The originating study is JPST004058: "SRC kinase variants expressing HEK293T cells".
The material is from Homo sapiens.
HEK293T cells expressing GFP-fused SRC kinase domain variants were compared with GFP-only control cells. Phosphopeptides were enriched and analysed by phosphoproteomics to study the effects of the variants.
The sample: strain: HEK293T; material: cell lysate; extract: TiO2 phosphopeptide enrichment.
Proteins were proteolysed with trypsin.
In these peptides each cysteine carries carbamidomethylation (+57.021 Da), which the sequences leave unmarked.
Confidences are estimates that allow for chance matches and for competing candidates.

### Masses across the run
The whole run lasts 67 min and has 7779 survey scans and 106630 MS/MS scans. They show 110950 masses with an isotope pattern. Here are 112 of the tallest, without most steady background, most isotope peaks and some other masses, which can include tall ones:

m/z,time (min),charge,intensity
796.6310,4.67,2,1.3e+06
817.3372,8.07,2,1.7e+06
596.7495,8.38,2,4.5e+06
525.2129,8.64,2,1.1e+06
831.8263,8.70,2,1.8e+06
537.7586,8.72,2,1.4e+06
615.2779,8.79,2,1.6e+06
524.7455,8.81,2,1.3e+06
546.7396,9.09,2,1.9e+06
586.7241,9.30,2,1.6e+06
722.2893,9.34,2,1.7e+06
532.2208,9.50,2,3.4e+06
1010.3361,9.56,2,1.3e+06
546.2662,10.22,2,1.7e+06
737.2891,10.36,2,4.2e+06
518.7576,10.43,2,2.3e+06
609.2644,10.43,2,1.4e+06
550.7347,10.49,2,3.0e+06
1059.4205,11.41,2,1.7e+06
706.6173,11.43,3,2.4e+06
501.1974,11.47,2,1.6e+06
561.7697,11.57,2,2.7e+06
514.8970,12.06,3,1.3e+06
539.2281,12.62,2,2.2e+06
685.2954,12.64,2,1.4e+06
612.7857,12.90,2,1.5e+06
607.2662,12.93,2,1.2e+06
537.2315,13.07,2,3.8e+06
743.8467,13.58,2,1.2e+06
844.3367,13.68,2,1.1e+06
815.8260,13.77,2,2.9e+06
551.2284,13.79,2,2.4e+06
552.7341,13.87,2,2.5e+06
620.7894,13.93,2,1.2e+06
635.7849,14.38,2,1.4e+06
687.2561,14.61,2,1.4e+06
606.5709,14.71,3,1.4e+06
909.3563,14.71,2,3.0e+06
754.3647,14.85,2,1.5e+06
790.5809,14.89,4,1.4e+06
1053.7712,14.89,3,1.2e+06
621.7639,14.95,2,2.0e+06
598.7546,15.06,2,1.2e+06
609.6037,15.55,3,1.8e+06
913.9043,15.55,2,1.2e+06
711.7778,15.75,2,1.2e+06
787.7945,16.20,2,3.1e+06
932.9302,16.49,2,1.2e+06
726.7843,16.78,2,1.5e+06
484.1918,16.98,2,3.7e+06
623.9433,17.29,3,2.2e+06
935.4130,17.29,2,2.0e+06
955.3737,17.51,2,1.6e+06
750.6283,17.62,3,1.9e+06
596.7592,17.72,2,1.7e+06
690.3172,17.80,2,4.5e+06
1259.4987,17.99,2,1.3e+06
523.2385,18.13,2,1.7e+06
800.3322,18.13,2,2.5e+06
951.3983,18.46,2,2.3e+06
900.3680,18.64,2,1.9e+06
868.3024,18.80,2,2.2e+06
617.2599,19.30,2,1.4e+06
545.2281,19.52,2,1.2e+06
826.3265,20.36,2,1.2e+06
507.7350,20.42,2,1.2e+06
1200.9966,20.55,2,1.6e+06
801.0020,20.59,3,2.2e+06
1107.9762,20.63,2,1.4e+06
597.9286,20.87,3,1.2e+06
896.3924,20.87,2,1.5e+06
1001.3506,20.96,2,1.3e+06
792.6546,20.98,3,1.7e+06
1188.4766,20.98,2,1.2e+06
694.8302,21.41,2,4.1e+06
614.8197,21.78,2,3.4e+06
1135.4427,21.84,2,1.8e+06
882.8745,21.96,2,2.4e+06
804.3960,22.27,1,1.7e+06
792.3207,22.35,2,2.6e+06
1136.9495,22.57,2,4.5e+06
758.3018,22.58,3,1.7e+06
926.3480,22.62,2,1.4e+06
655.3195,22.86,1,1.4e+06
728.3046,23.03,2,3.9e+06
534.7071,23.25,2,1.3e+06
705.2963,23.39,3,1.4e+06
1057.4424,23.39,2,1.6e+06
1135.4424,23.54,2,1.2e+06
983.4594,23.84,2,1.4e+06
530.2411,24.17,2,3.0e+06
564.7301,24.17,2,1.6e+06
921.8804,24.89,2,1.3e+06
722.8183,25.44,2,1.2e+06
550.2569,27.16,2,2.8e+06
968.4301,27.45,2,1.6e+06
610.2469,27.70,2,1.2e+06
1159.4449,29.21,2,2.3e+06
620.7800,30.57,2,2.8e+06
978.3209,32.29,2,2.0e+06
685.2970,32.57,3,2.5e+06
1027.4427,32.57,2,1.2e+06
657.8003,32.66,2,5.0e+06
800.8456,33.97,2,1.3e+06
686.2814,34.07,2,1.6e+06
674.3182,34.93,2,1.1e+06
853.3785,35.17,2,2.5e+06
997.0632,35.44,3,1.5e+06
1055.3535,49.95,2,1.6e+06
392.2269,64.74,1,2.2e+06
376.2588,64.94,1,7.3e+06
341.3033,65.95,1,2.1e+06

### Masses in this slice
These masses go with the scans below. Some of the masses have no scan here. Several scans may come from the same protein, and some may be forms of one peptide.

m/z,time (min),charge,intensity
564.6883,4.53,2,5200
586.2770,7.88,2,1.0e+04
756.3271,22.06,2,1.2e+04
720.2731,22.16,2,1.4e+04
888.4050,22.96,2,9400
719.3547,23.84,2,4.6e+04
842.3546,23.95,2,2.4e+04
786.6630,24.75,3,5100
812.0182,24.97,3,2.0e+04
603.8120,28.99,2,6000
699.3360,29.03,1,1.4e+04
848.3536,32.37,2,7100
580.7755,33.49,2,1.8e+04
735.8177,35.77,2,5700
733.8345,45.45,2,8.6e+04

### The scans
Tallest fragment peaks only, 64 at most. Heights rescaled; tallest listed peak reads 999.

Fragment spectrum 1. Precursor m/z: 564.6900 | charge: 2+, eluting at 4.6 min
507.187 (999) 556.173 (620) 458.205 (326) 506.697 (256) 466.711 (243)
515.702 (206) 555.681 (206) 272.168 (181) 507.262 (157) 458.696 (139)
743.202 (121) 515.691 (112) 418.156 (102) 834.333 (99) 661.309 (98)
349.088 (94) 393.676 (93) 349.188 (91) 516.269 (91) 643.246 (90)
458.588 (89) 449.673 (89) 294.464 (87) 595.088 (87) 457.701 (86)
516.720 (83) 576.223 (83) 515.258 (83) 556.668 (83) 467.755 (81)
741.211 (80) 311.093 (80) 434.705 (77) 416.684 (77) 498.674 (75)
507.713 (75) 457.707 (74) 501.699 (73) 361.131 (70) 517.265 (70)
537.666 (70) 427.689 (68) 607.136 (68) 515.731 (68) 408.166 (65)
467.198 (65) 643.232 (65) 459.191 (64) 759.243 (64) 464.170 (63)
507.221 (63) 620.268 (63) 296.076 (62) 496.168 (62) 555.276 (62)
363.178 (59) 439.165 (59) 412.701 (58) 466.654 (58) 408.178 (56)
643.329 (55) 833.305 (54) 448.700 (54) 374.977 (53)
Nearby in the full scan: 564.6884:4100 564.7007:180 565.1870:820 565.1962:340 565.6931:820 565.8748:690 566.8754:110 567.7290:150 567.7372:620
Labelled peaks:
| m/z | ion |
|---|---|
| 272.168 | y2 |
| 439.165 | y3 |
| 576.223 | y4 |
| 833.305 | y6 |
| 515.702 | p-98^2+ |
| 555.681 | p-18^2+ |
| 556.173 | p-17^2+ |
Peptide candidates:
1. QS(+79.97)PCHS(+79.97)PR 0.98

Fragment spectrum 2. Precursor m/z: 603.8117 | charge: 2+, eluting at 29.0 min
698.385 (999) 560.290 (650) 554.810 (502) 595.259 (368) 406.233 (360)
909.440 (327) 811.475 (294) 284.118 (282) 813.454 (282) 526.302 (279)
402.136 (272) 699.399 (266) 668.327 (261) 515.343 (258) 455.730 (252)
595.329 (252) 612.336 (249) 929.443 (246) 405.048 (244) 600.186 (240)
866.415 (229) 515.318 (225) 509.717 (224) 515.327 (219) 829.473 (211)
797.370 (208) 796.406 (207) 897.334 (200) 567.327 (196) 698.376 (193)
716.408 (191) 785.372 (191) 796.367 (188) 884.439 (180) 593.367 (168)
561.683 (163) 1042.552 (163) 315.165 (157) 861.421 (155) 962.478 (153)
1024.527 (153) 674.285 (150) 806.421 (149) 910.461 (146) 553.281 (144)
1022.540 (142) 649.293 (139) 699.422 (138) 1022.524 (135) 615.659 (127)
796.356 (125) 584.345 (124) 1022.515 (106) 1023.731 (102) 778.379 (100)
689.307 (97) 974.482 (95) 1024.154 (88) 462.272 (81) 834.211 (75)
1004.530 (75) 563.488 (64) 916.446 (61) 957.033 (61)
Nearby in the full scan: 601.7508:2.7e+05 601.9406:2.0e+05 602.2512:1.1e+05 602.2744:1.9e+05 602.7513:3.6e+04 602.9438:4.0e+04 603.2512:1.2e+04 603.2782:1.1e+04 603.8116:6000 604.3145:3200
Labelled peaks:
| m/z | ion |
|---|---|
| 515.318 | y5 |
| 796.356 | y7 |
| 909.440 | y8 |
| 1022.524 | y9 |
| 560.290 | y10^2+ |
| 698.385 | y7-98 |
| 406.233 | y8-98^2+ |
| 674.285 | b6-18 |
Peptide candidates:
1. SPLLNS(+79.97)PTVAK 0.98

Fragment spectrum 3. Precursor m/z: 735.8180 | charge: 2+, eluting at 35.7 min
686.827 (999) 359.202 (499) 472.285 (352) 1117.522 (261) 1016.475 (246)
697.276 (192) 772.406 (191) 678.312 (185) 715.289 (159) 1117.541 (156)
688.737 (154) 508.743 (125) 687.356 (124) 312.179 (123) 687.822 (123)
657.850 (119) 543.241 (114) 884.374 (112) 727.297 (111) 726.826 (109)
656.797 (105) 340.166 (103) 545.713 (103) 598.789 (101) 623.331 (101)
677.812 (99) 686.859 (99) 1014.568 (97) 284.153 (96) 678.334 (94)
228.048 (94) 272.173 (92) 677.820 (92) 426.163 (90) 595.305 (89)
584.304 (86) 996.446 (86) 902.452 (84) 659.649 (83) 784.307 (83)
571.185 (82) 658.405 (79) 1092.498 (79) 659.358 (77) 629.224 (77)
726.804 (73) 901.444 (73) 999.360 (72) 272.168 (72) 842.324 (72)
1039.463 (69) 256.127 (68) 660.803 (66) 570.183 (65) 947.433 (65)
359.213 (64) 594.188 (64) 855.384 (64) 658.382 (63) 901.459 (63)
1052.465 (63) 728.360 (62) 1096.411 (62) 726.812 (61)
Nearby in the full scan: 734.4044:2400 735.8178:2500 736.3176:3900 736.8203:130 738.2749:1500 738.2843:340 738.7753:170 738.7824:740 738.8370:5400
Labelled peaks:
| m/z | ion |
|---|---|
| 272.173 | y2 |
| 359.202 | y3 |
| 472.285 | y4 |
| 772.406 | y6 |
| 901.459 | y7 |
| 1016.475 | y8 |
| 508.743 | y8^2+ |
| 1117.522 | y9 |
| 570.183 | b5 |
| 256.127 | b3-98 |
| 715.289 | b7-98 |
| 686.827 | p-98^2+ |
| 726.812 | p-18^2+ |
| 727.297 | p-17^2+ |
Peptide candidates:
1. S(+79.97)SVTDENWLSPR 0.50
2. SS(+79.97)VTDENWLSPR 0.50

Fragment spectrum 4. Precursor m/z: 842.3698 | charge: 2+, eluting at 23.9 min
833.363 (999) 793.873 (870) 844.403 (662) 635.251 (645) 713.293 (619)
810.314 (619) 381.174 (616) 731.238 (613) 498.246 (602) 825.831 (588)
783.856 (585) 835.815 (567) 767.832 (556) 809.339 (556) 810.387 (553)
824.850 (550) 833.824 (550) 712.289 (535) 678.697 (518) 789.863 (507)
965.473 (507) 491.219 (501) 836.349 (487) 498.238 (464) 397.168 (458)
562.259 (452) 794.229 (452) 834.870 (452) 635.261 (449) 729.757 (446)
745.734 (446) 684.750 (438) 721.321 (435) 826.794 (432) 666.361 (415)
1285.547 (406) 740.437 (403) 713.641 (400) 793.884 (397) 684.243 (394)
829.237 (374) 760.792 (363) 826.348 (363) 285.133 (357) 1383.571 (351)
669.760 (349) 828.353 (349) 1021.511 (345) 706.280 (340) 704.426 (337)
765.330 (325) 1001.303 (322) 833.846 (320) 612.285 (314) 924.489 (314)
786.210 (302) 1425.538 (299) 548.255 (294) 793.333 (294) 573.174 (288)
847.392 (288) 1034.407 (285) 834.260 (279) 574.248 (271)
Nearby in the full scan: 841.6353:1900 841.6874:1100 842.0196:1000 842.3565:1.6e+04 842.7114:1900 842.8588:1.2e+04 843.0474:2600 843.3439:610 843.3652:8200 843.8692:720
Labelled peaks:
| m/z | ion |
|---|---|
| 1285.547 | y10 |
| 285.133 | b2 |
| 498.246 | b4 |
| 612.285 | b5 |
| 828.353 | b7 |
| 833.363 | p-18^2+ |
| 833.846 | p-17^2+ |
Peptide candidates:
1. HFNVNTDY(+79.97)QNPVR 0.90

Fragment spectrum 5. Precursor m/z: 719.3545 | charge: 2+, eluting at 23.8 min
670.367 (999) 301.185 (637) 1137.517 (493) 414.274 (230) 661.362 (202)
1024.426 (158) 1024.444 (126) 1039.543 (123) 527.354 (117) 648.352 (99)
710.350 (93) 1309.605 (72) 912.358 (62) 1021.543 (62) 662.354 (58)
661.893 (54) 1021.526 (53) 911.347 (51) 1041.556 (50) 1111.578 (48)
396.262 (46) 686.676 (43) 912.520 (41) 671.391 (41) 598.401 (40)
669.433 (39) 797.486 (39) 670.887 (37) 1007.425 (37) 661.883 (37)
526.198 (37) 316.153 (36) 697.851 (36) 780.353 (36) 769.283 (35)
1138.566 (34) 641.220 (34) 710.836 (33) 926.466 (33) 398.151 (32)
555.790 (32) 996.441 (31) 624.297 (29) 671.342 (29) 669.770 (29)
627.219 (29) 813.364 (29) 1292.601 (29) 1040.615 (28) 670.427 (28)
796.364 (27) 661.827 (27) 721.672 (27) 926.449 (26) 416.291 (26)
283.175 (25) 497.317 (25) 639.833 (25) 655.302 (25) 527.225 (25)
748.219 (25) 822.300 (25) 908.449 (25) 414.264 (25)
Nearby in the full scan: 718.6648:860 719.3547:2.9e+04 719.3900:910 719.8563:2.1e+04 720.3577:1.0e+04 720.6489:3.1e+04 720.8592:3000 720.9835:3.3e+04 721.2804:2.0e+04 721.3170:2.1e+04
Labelled peaks:
| m/z | ion |
|---|---|
| 301.185 | y3 |
| 414.274 | y4 |
| 527.354 | y5 |
| 598.401 | y6 |
| 669.433 | y7 |
| 797.486 | y8 |
| 912.520 | y9 |
| 1041.556 | y10 |
| 1309.605 | y12 |
| 655.302 | y12^2+ |
| 526.198 | b4 |
| 641.220 | b5 |
| 769.283 | b6 |
| 911.347 | b8 |
| 1024.444 | b9 |
| 1137.517 | b10 |
| 283.175 | y3-18 |
| 396.262 | y4-18 |
| 555.790 | y11-98^2+ |
| 1292.601 | y12-17 |
| 822.300 | b7-18 |
| 813.364 | b8-98 |
| 926.466 | b9-98 |
| 1007.425 | b9-17 |
| 1039.543 | b10-98 |
| 996.441 | a9 |
| 670.367 | p-98^2+ |
| 710.350 | p-18^2+ |
| 710.836 | p-17^2+ |
Peptide candidates:
1. KTS(+79.97)EDQAAILPGK 0.70
2. KT(+79.97)SEDQAAILPGK 0.25

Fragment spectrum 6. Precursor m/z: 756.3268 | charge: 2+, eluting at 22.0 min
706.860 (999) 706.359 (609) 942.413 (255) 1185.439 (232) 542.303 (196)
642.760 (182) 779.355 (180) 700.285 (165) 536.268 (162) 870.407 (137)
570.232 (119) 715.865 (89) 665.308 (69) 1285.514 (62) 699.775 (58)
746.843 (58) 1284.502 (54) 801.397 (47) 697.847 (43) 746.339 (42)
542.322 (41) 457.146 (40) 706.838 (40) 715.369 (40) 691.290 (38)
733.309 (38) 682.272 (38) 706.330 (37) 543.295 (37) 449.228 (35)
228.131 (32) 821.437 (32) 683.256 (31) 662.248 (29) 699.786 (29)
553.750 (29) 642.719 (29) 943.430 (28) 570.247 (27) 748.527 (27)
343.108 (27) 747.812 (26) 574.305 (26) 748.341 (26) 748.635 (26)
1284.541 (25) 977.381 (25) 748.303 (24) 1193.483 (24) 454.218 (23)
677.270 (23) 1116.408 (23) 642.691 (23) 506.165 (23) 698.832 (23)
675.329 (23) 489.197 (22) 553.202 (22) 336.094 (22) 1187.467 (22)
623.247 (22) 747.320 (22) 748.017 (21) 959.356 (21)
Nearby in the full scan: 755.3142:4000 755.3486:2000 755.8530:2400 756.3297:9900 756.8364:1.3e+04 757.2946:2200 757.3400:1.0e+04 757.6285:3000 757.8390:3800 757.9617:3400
Labelled peaks:
| m/z | ion |
|---|---|
| 449.228 | y4 |
| 536.268 | y5 |
| 665.308 | y6 |
| 779.355 | y7 |
| 942.413 | y8 |
| 1185.439 | y9 |
| 1284.502 | y10 |
| 642.760 | y10^2+ |
| 699.786 | y11^2+ |
| 228.131 | b2 |
| 570.232 | b4 |
| 733.309 | b5 |
| 553.202 | b4-17 |
| 959.356 | b7-17 |
| 747.320 | p-18^2+ |
| 747.812 | p-17^2+ |
| 457.146 | NVY(+79.97) internal |
| 506.165 | VY(+79.97)Y internal |
| 1285.514 | y10 isotope |
Peptide candidates:
1. INVY(+79.97)YNESSSQK 0.99

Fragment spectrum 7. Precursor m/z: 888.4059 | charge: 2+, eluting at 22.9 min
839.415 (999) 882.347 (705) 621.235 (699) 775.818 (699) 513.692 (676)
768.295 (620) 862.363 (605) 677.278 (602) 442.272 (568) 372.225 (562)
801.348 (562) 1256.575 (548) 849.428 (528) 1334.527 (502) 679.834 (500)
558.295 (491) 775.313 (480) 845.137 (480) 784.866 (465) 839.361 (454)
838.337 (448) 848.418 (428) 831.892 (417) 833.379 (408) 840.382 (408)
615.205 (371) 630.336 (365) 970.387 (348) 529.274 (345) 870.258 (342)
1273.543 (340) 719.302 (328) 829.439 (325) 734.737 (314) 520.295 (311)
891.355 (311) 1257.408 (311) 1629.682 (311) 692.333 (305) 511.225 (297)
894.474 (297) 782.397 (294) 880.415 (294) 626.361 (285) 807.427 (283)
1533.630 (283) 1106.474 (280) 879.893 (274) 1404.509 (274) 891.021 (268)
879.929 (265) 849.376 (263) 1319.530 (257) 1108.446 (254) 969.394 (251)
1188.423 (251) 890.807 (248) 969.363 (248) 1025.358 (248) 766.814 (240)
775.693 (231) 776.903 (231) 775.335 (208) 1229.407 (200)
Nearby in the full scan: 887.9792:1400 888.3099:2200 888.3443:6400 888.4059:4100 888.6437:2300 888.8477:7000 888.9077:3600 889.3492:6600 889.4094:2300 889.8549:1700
Labelled peaks:
| m/z | ion |
|---|---|
| 768.295 | y5 |
| 882.347 | y6 |
| 969.363 | y7 |
| 1334.527 | y10 |
| 775.313 | y12^2+ |
| 807.427 | b7 |
| 894.474 | b8 |
| 1629.682 | b13 |
| 839.415 | p-98^2+ |
| 879.893 | p-17^2+ |
| 775.818 | y12^2+ isotope |
Peptide candidates:
1. LISQDIHSNTY(+79.97)NYK 0.55
2. LISQDIHSNTYNY(+79.97)K 0.30

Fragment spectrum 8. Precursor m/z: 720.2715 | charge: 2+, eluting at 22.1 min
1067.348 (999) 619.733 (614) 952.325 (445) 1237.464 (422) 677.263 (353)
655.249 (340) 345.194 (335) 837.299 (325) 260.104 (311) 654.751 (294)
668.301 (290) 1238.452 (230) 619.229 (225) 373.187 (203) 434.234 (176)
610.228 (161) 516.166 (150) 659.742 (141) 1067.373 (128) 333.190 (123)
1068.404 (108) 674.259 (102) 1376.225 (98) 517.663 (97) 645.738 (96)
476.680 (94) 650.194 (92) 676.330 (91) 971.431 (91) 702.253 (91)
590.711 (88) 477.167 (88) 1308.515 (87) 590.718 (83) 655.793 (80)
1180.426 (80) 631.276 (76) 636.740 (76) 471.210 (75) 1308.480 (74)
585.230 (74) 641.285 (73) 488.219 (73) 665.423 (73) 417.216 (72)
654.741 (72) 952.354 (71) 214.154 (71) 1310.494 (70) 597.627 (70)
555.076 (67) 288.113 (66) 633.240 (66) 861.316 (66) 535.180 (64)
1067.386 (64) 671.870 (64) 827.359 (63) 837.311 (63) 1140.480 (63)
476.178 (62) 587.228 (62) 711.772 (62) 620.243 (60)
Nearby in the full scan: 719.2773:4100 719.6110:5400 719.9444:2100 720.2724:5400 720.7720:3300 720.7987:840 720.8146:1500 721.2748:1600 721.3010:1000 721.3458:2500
Labelled peaks:
| m/z | ion |
|---|---|
| 333.190 | y3 |
| 434.234 | y4 |
| 677.263 | y5 |
| 837.299 | y6 |
| 952.325 | y7 |
| 1067.348 | y8 |
| 1180.426 | y9 |
| 590.718 | y9^2+ |
| 1237.464 | y10 |
| 619.229 | y10^2+ |
| 1308.480 | y11 |
| 654.751 | y11^2+ |
| 260.104 | b3 |
| 373.187 | b4 |
| 488.219 | b5 |
| 417.216 | y4-17 |
| 610.228 | y10-18^2+ |
| 645.738 | y11-18^2+ |
| 585.230 | b6-18 |
| 345.194 | a4 |
| 655.249 | y11^2+ isotope |
Peptide candidates:
1. MAGIDDCY(+79.97)TSAR 0.99

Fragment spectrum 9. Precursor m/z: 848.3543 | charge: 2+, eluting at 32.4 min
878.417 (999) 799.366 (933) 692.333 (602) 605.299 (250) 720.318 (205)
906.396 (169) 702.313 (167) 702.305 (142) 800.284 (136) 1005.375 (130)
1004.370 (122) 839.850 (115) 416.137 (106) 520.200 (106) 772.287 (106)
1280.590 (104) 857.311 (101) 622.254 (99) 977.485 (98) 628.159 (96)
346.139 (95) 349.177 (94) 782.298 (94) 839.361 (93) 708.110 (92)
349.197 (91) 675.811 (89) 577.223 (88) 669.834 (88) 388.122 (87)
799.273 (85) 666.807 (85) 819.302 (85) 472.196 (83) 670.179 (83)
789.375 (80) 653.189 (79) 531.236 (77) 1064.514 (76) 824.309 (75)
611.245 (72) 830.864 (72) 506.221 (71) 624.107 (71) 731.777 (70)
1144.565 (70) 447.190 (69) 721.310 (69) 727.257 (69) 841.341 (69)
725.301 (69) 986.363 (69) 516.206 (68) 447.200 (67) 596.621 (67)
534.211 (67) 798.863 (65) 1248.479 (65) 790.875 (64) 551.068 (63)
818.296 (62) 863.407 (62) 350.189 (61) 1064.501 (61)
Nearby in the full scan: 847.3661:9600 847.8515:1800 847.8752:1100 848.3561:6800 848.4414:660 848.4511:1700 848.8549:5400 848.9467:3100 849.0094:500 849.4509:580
Labelled peaks:
| m/z | ion |
|---|---|
| 349.177 | y3 |
| 605.299 | y5 |
| 692.333 | y6 |
| 878.417 | y7 |
| 977.485 | y8 |
| 1064.514 | y9 |
| 1280.590 | y11 |
| 818.296 | b7 |
| 1004.370 | b8 |
| 447.190 | b4-98 |
| 534.211 | b5-98 |
| 720.318 | b7-98 |
| 800.284 | b7-18 |
| 906.396 | b8-98 |
| 986.363 | b8-18 |
| 388.122 | a3 |
| 799.366 | p-98^2+ |
| 839.361 | p-18^2+ |
| 839.850 | p-17^2+ |
| 1005.375 | b8 isotope |
Peptide candidates:
1. TFS(+79.97)ESSVWSQQSSR 0.55
2. T(+79.97)FSESSVWSQQSSR 0.30
3. TFSES(+79.97)SVWSQQSSR 0.15

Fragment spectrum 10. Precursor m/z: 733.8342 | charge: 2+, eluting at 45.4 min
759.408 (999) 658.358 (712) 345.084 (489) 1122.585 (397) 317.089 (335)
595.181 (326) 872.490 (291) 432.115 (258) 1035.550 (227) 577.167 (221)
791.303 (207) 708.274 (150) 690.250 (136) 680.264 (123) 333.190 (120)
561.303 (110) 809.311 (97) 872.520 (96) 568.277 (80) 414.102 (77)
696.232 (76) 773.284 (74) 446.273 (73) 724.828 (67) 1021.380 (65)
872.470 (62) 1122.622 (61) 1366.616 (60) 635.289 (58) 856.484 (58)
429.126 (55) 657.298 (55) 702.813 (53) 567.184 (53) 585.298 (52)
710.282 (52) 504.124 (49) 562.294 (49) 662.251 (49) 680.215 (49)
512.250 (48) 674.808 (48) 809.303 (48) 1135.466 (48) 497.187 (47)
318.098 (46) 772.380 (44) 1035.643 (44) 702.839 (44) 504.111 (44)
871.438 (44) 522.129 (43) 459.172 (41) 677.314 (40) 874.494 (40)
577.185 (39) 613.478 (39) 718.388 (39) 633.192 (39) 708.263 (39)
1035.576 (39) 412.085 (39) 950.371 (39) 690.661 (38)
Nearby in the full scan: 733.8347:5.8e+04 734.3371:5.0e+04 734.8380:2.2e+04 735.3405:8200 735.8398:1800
Labelled peaks:
| m/z | ion |
|---|---|
| 333.190 | y2 |
| 446.273 | y3 |
| 561.303 | y4 |
| 658.358 | y5 |
| 759.408 | y6 |
| 872.490 | y7 |
| 1035.550 | y8 |
| 1122.585 | y9 |
| 345.084 | b2 |
| 432.115 | b3 |
| 595.181 | b4 |
| 708.263 | b5 |
| 809.311 | b6 |
| 1021.380 | b8 |
| 674.808 | y10-17^2+ |
| 414.102 | b3-18 |
| 577.167 | b4-18 |
| 690.250 | b5-18 |
| 791.303 | b6-18 |
| 317.089 | a2 |
| 567.184 | a4 |
| 680.264 | a5 |
| 724.828 | p-18^2+ |
| 512.250 | PDLW internal |
Peptide candidates:
1. TY(+79.97)SYLTPDLWK 0.99

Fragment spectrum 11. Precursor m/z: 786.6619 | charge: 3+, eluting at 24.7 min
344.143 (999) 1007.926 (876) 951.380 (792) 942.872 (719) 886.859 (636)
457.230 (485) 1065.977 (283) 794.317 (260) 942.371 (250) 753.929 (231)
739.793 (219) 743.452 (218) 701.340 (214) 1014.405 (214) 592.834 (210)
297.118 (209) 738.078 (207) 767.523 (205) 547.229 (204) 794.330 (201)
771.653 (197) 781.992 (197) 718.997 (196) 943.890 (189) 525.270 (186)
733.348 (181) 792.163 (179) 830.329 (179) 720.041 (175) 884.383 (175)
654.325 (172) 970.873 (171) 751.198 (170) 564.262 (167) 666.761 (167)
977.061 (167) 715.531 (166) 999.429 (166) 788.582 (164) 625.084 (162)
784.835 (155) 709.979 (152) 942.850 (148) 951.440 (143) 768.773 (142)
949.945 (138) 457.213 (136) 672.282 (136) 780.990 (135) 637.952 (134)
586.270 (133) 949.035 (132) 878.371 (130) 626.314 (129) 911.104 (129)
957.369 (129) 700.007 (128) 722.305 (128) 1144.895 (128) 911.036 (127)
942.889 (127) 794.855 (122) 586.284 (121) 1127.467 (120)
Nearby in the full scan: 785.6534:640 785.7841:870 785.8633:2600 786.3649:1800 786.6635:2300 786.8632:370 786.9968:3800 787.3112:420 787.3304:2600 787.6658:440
Labelled peaks:
| m/z | ion |
|---|---|
| 794.317 | y13^2+ |
| 886.859 | y15^2+ |
| 951.380 | y16^2+ |
| 1007.926 | y17^2+ |
| 672.282 | y17^3+ |
| 709.979 | y18^3+ |
| 344.143 | b3 |
| 457.230 | b4 |
| 586.270 | b5 |
| 942.371 | y16-18^2+ |
| 942.872 | y16-17^2+ |
| 951.440 | b9-18 |
| 780.990 | p-17^3+ |
Peptide candidates:
1. DDIIENAPTTHTEEY(+79.97)SGEEK 0.55

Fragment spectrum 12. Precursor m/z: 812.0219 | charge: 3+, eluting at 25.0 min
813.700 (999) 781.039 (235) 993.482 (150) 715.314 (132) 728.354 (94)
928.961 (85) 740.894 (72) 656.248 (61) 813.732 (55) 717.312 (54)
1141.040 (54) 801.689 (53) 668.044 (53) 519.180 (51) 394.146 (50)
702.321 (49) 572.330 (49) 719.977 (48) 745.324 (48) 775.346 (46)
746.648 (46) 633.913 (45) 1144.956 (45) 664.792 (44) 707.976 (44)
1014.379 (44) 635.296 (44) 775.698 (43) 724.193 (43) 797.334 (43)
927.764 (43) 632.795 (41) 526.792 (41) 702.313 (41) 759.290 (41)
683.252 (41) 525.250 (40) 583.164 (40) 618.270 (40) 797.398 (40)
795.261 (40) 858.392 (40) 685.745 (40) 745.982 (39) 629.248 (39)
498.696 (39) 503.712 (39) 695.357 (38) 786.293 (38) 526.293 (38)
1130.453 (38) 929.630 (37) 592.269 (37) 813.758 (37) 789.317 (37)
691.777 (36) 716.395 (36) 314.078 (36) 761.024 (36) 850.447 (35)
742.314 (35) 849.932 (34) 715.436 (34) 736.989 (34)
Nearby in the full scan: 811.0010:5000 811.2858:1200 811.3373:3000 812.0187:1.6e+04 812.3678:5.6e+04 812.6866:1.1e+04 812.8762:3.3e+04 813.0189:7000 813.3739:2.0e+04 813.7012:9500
Labelled peaks:
| m/z | ion |
|---|---|
| 503.712 | y9^2+ |
| 1130.453 | b20^2+ |
| 1144.956 | y20-17^2+ |
Peptide candidates:
1. KRSSECLDGTLT(+79.97)PSDGQSMER 0.30
2. KRSSECLDGTLTPSDGQS(+79.97)MER 0.15
3. KRSSECLDGTLTPS(+79.97)DGQSMER 0.10

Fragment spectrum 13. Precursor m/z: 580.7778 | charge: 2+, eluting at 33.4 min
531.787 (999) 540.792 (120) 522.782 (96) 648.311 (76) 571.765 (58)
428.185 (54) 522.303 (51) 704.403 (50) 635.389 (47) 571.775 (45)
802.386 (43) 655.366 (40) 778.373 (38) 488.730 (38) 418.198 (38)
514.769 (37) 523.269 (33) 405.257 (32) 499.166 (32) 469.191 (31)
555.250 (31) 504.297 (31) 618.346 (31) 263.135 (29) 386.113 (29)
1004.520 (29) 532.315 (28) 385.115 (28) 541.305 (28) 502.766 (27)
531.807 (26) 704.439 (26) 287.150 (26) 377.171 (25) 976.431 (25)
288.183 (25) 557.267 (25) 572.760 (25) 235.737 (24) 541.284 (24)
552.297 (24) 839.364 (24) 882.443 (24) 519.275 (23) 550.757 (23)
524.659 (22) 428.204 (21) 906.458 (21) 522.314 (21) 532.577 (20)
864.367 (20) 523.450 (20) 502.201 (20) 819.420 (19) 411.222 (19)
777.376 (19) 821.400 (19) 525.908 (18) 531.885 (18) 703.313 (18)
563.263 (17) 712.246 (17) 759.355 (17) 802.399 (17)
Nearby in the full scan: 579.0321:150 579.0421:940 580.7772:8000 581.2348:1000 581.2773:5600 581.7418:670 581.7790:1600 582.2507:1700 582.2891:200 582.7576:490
Labelled peaks:
| m/z | ion |
|---|---|
| 522.303 | y4 |
| 635.389 | y5 |
| 802.386 | y6 |
| 839.364 | b7 |
| 504.297 | y4-18 |
| 704.403 | y6-98 |
| 819.420 | y7-98 |
| 906.458 | y8-98 |
| 428.185 | b4-98 |
| 531.787 | p-98^2+ |
| 571.775 | p-18^2+ |
Peptide candidates:
1. RSDS(+79.97)LLSFR 0.99

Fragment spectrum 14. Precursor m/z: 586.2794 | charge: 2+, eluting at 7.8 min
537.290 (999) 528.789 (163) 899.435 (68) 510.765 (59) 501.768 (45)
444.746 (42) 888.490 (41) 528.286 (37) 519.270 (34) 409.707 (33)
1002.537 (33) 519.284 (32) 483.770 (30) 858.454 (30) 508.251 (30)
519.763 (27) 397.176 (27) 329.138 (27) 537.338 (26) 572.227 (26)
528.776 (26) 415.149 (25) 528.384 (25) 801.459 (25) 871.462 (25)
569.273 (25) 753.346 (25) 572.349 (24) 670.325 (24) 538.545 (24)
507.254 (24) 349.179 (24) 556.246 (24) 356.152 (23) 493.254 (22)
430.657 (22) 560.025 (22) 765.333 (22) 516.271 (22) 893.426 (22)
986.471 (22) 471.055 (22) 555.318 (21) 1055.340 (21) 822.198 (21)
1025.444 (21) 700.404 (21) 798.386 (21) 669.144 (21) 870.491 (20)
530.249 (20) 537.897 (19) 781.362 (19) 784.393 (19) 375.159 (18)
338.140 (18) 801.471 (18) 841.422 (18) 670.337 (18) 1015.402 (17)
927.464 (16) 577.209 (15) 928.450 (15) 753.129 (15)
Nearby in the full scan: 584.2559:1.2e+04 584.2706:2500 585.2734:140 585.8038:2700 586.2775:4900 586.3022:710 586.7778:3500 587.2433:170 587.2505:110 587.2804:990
Labelled peaks:
| m/z | ion |
|---|---|
| 670.325 | y5 |
| 798.386 | y6 |
| 899.435 | y7 |
| 986.471 | y8 |
| 858.454 | b8 |
| 1025.444 | b9 |
| 572.349 | y5-98 |
| 700.404 | y6-98 |
| 781.362 | y6-17 |
| 801.459 | y7-98 |
| 888.490 | y8-98 |
| 444.746 | y8-98^2+ |
| 1002.537 | y9-98 |
| 501.768 | y9-98^2+ |
| 356.152 | b4-18 |
| 572.227 | b6-17 |
| 841.422 | b8-17 |
| 927.464 | b9-98 |
| 537.290 | p-98^2+ |
Peptide candidates:
1. ANSTQSRLS(+79.97)K 0.90
2. ANSTQS(+79.97)RLSK 0.10

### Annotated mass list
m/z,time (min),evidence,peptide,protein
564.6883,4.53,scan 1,QS(+79.97)PCHS(+79.97)PR,NFATC3
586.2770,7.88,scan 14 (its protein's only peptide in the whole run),ANSTQSRLS(+79.97)K (site uncertain),WDR20 (rests on one peptide)
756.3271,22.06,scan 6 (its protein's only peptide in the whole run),INVY(+79.97)YNESSSQK,TUBB6 (rests on one peptide)
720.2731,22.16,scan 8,MAGIDDCY(+79.97)TSAR,RPS2
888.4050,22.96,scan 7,LISQDIHSNTY(+79.97)NYK (site uncertain),NMD3
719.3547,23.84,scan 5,KTS(+79.97)EDQAAILPGK (site uncertain),NFATC3
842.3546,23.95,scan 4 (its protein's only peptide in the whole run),HFNVNTDY(+79.97)QNPVR,TDRD3 (rests on one peptide)
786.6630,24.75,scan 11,DDIIENAPTTHTEEY(+79.97)SGEEK (uncertain),"PRMT5, if the peptide is right"
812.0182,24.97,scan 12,KRSSECLDGTLT(+79.97)PSDGQSMER (only a guess),"MON1A, if the peptide is right"
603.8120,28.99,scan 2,SPLLNS(+79.97)PTVAK,HOXA3
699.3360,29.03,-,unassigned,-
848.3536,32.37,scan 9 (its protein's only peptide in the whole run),TFS(+79.97)ESSVWSQQSSR (site uncertain),ABCC4 (rests on one peptide)
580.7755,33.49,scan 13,RSDS(+79.97)LLSFR,CDC42EP1
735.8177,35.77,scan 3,S(+79.97)SVTDENWLSPR (site uncertain),NFATC3
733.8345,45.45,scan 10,TY(+79.97)SYLTPDLWK,RPS2

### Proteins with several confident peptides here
- Scans 1, 3 and 5: 3 peptides of Nuclear factor of activated T-cells, cytoplasmic 3 (NFATC3, Q12968). These scans cover residues 239-258 and 342-354 of its 1075 residues.
- Scans 8 and 10: 2 peptides of Small ribosomal subunit protein uS5 (RPS2, P15880). These scans cover residues 216-227 and 247-257 of its 293 residues.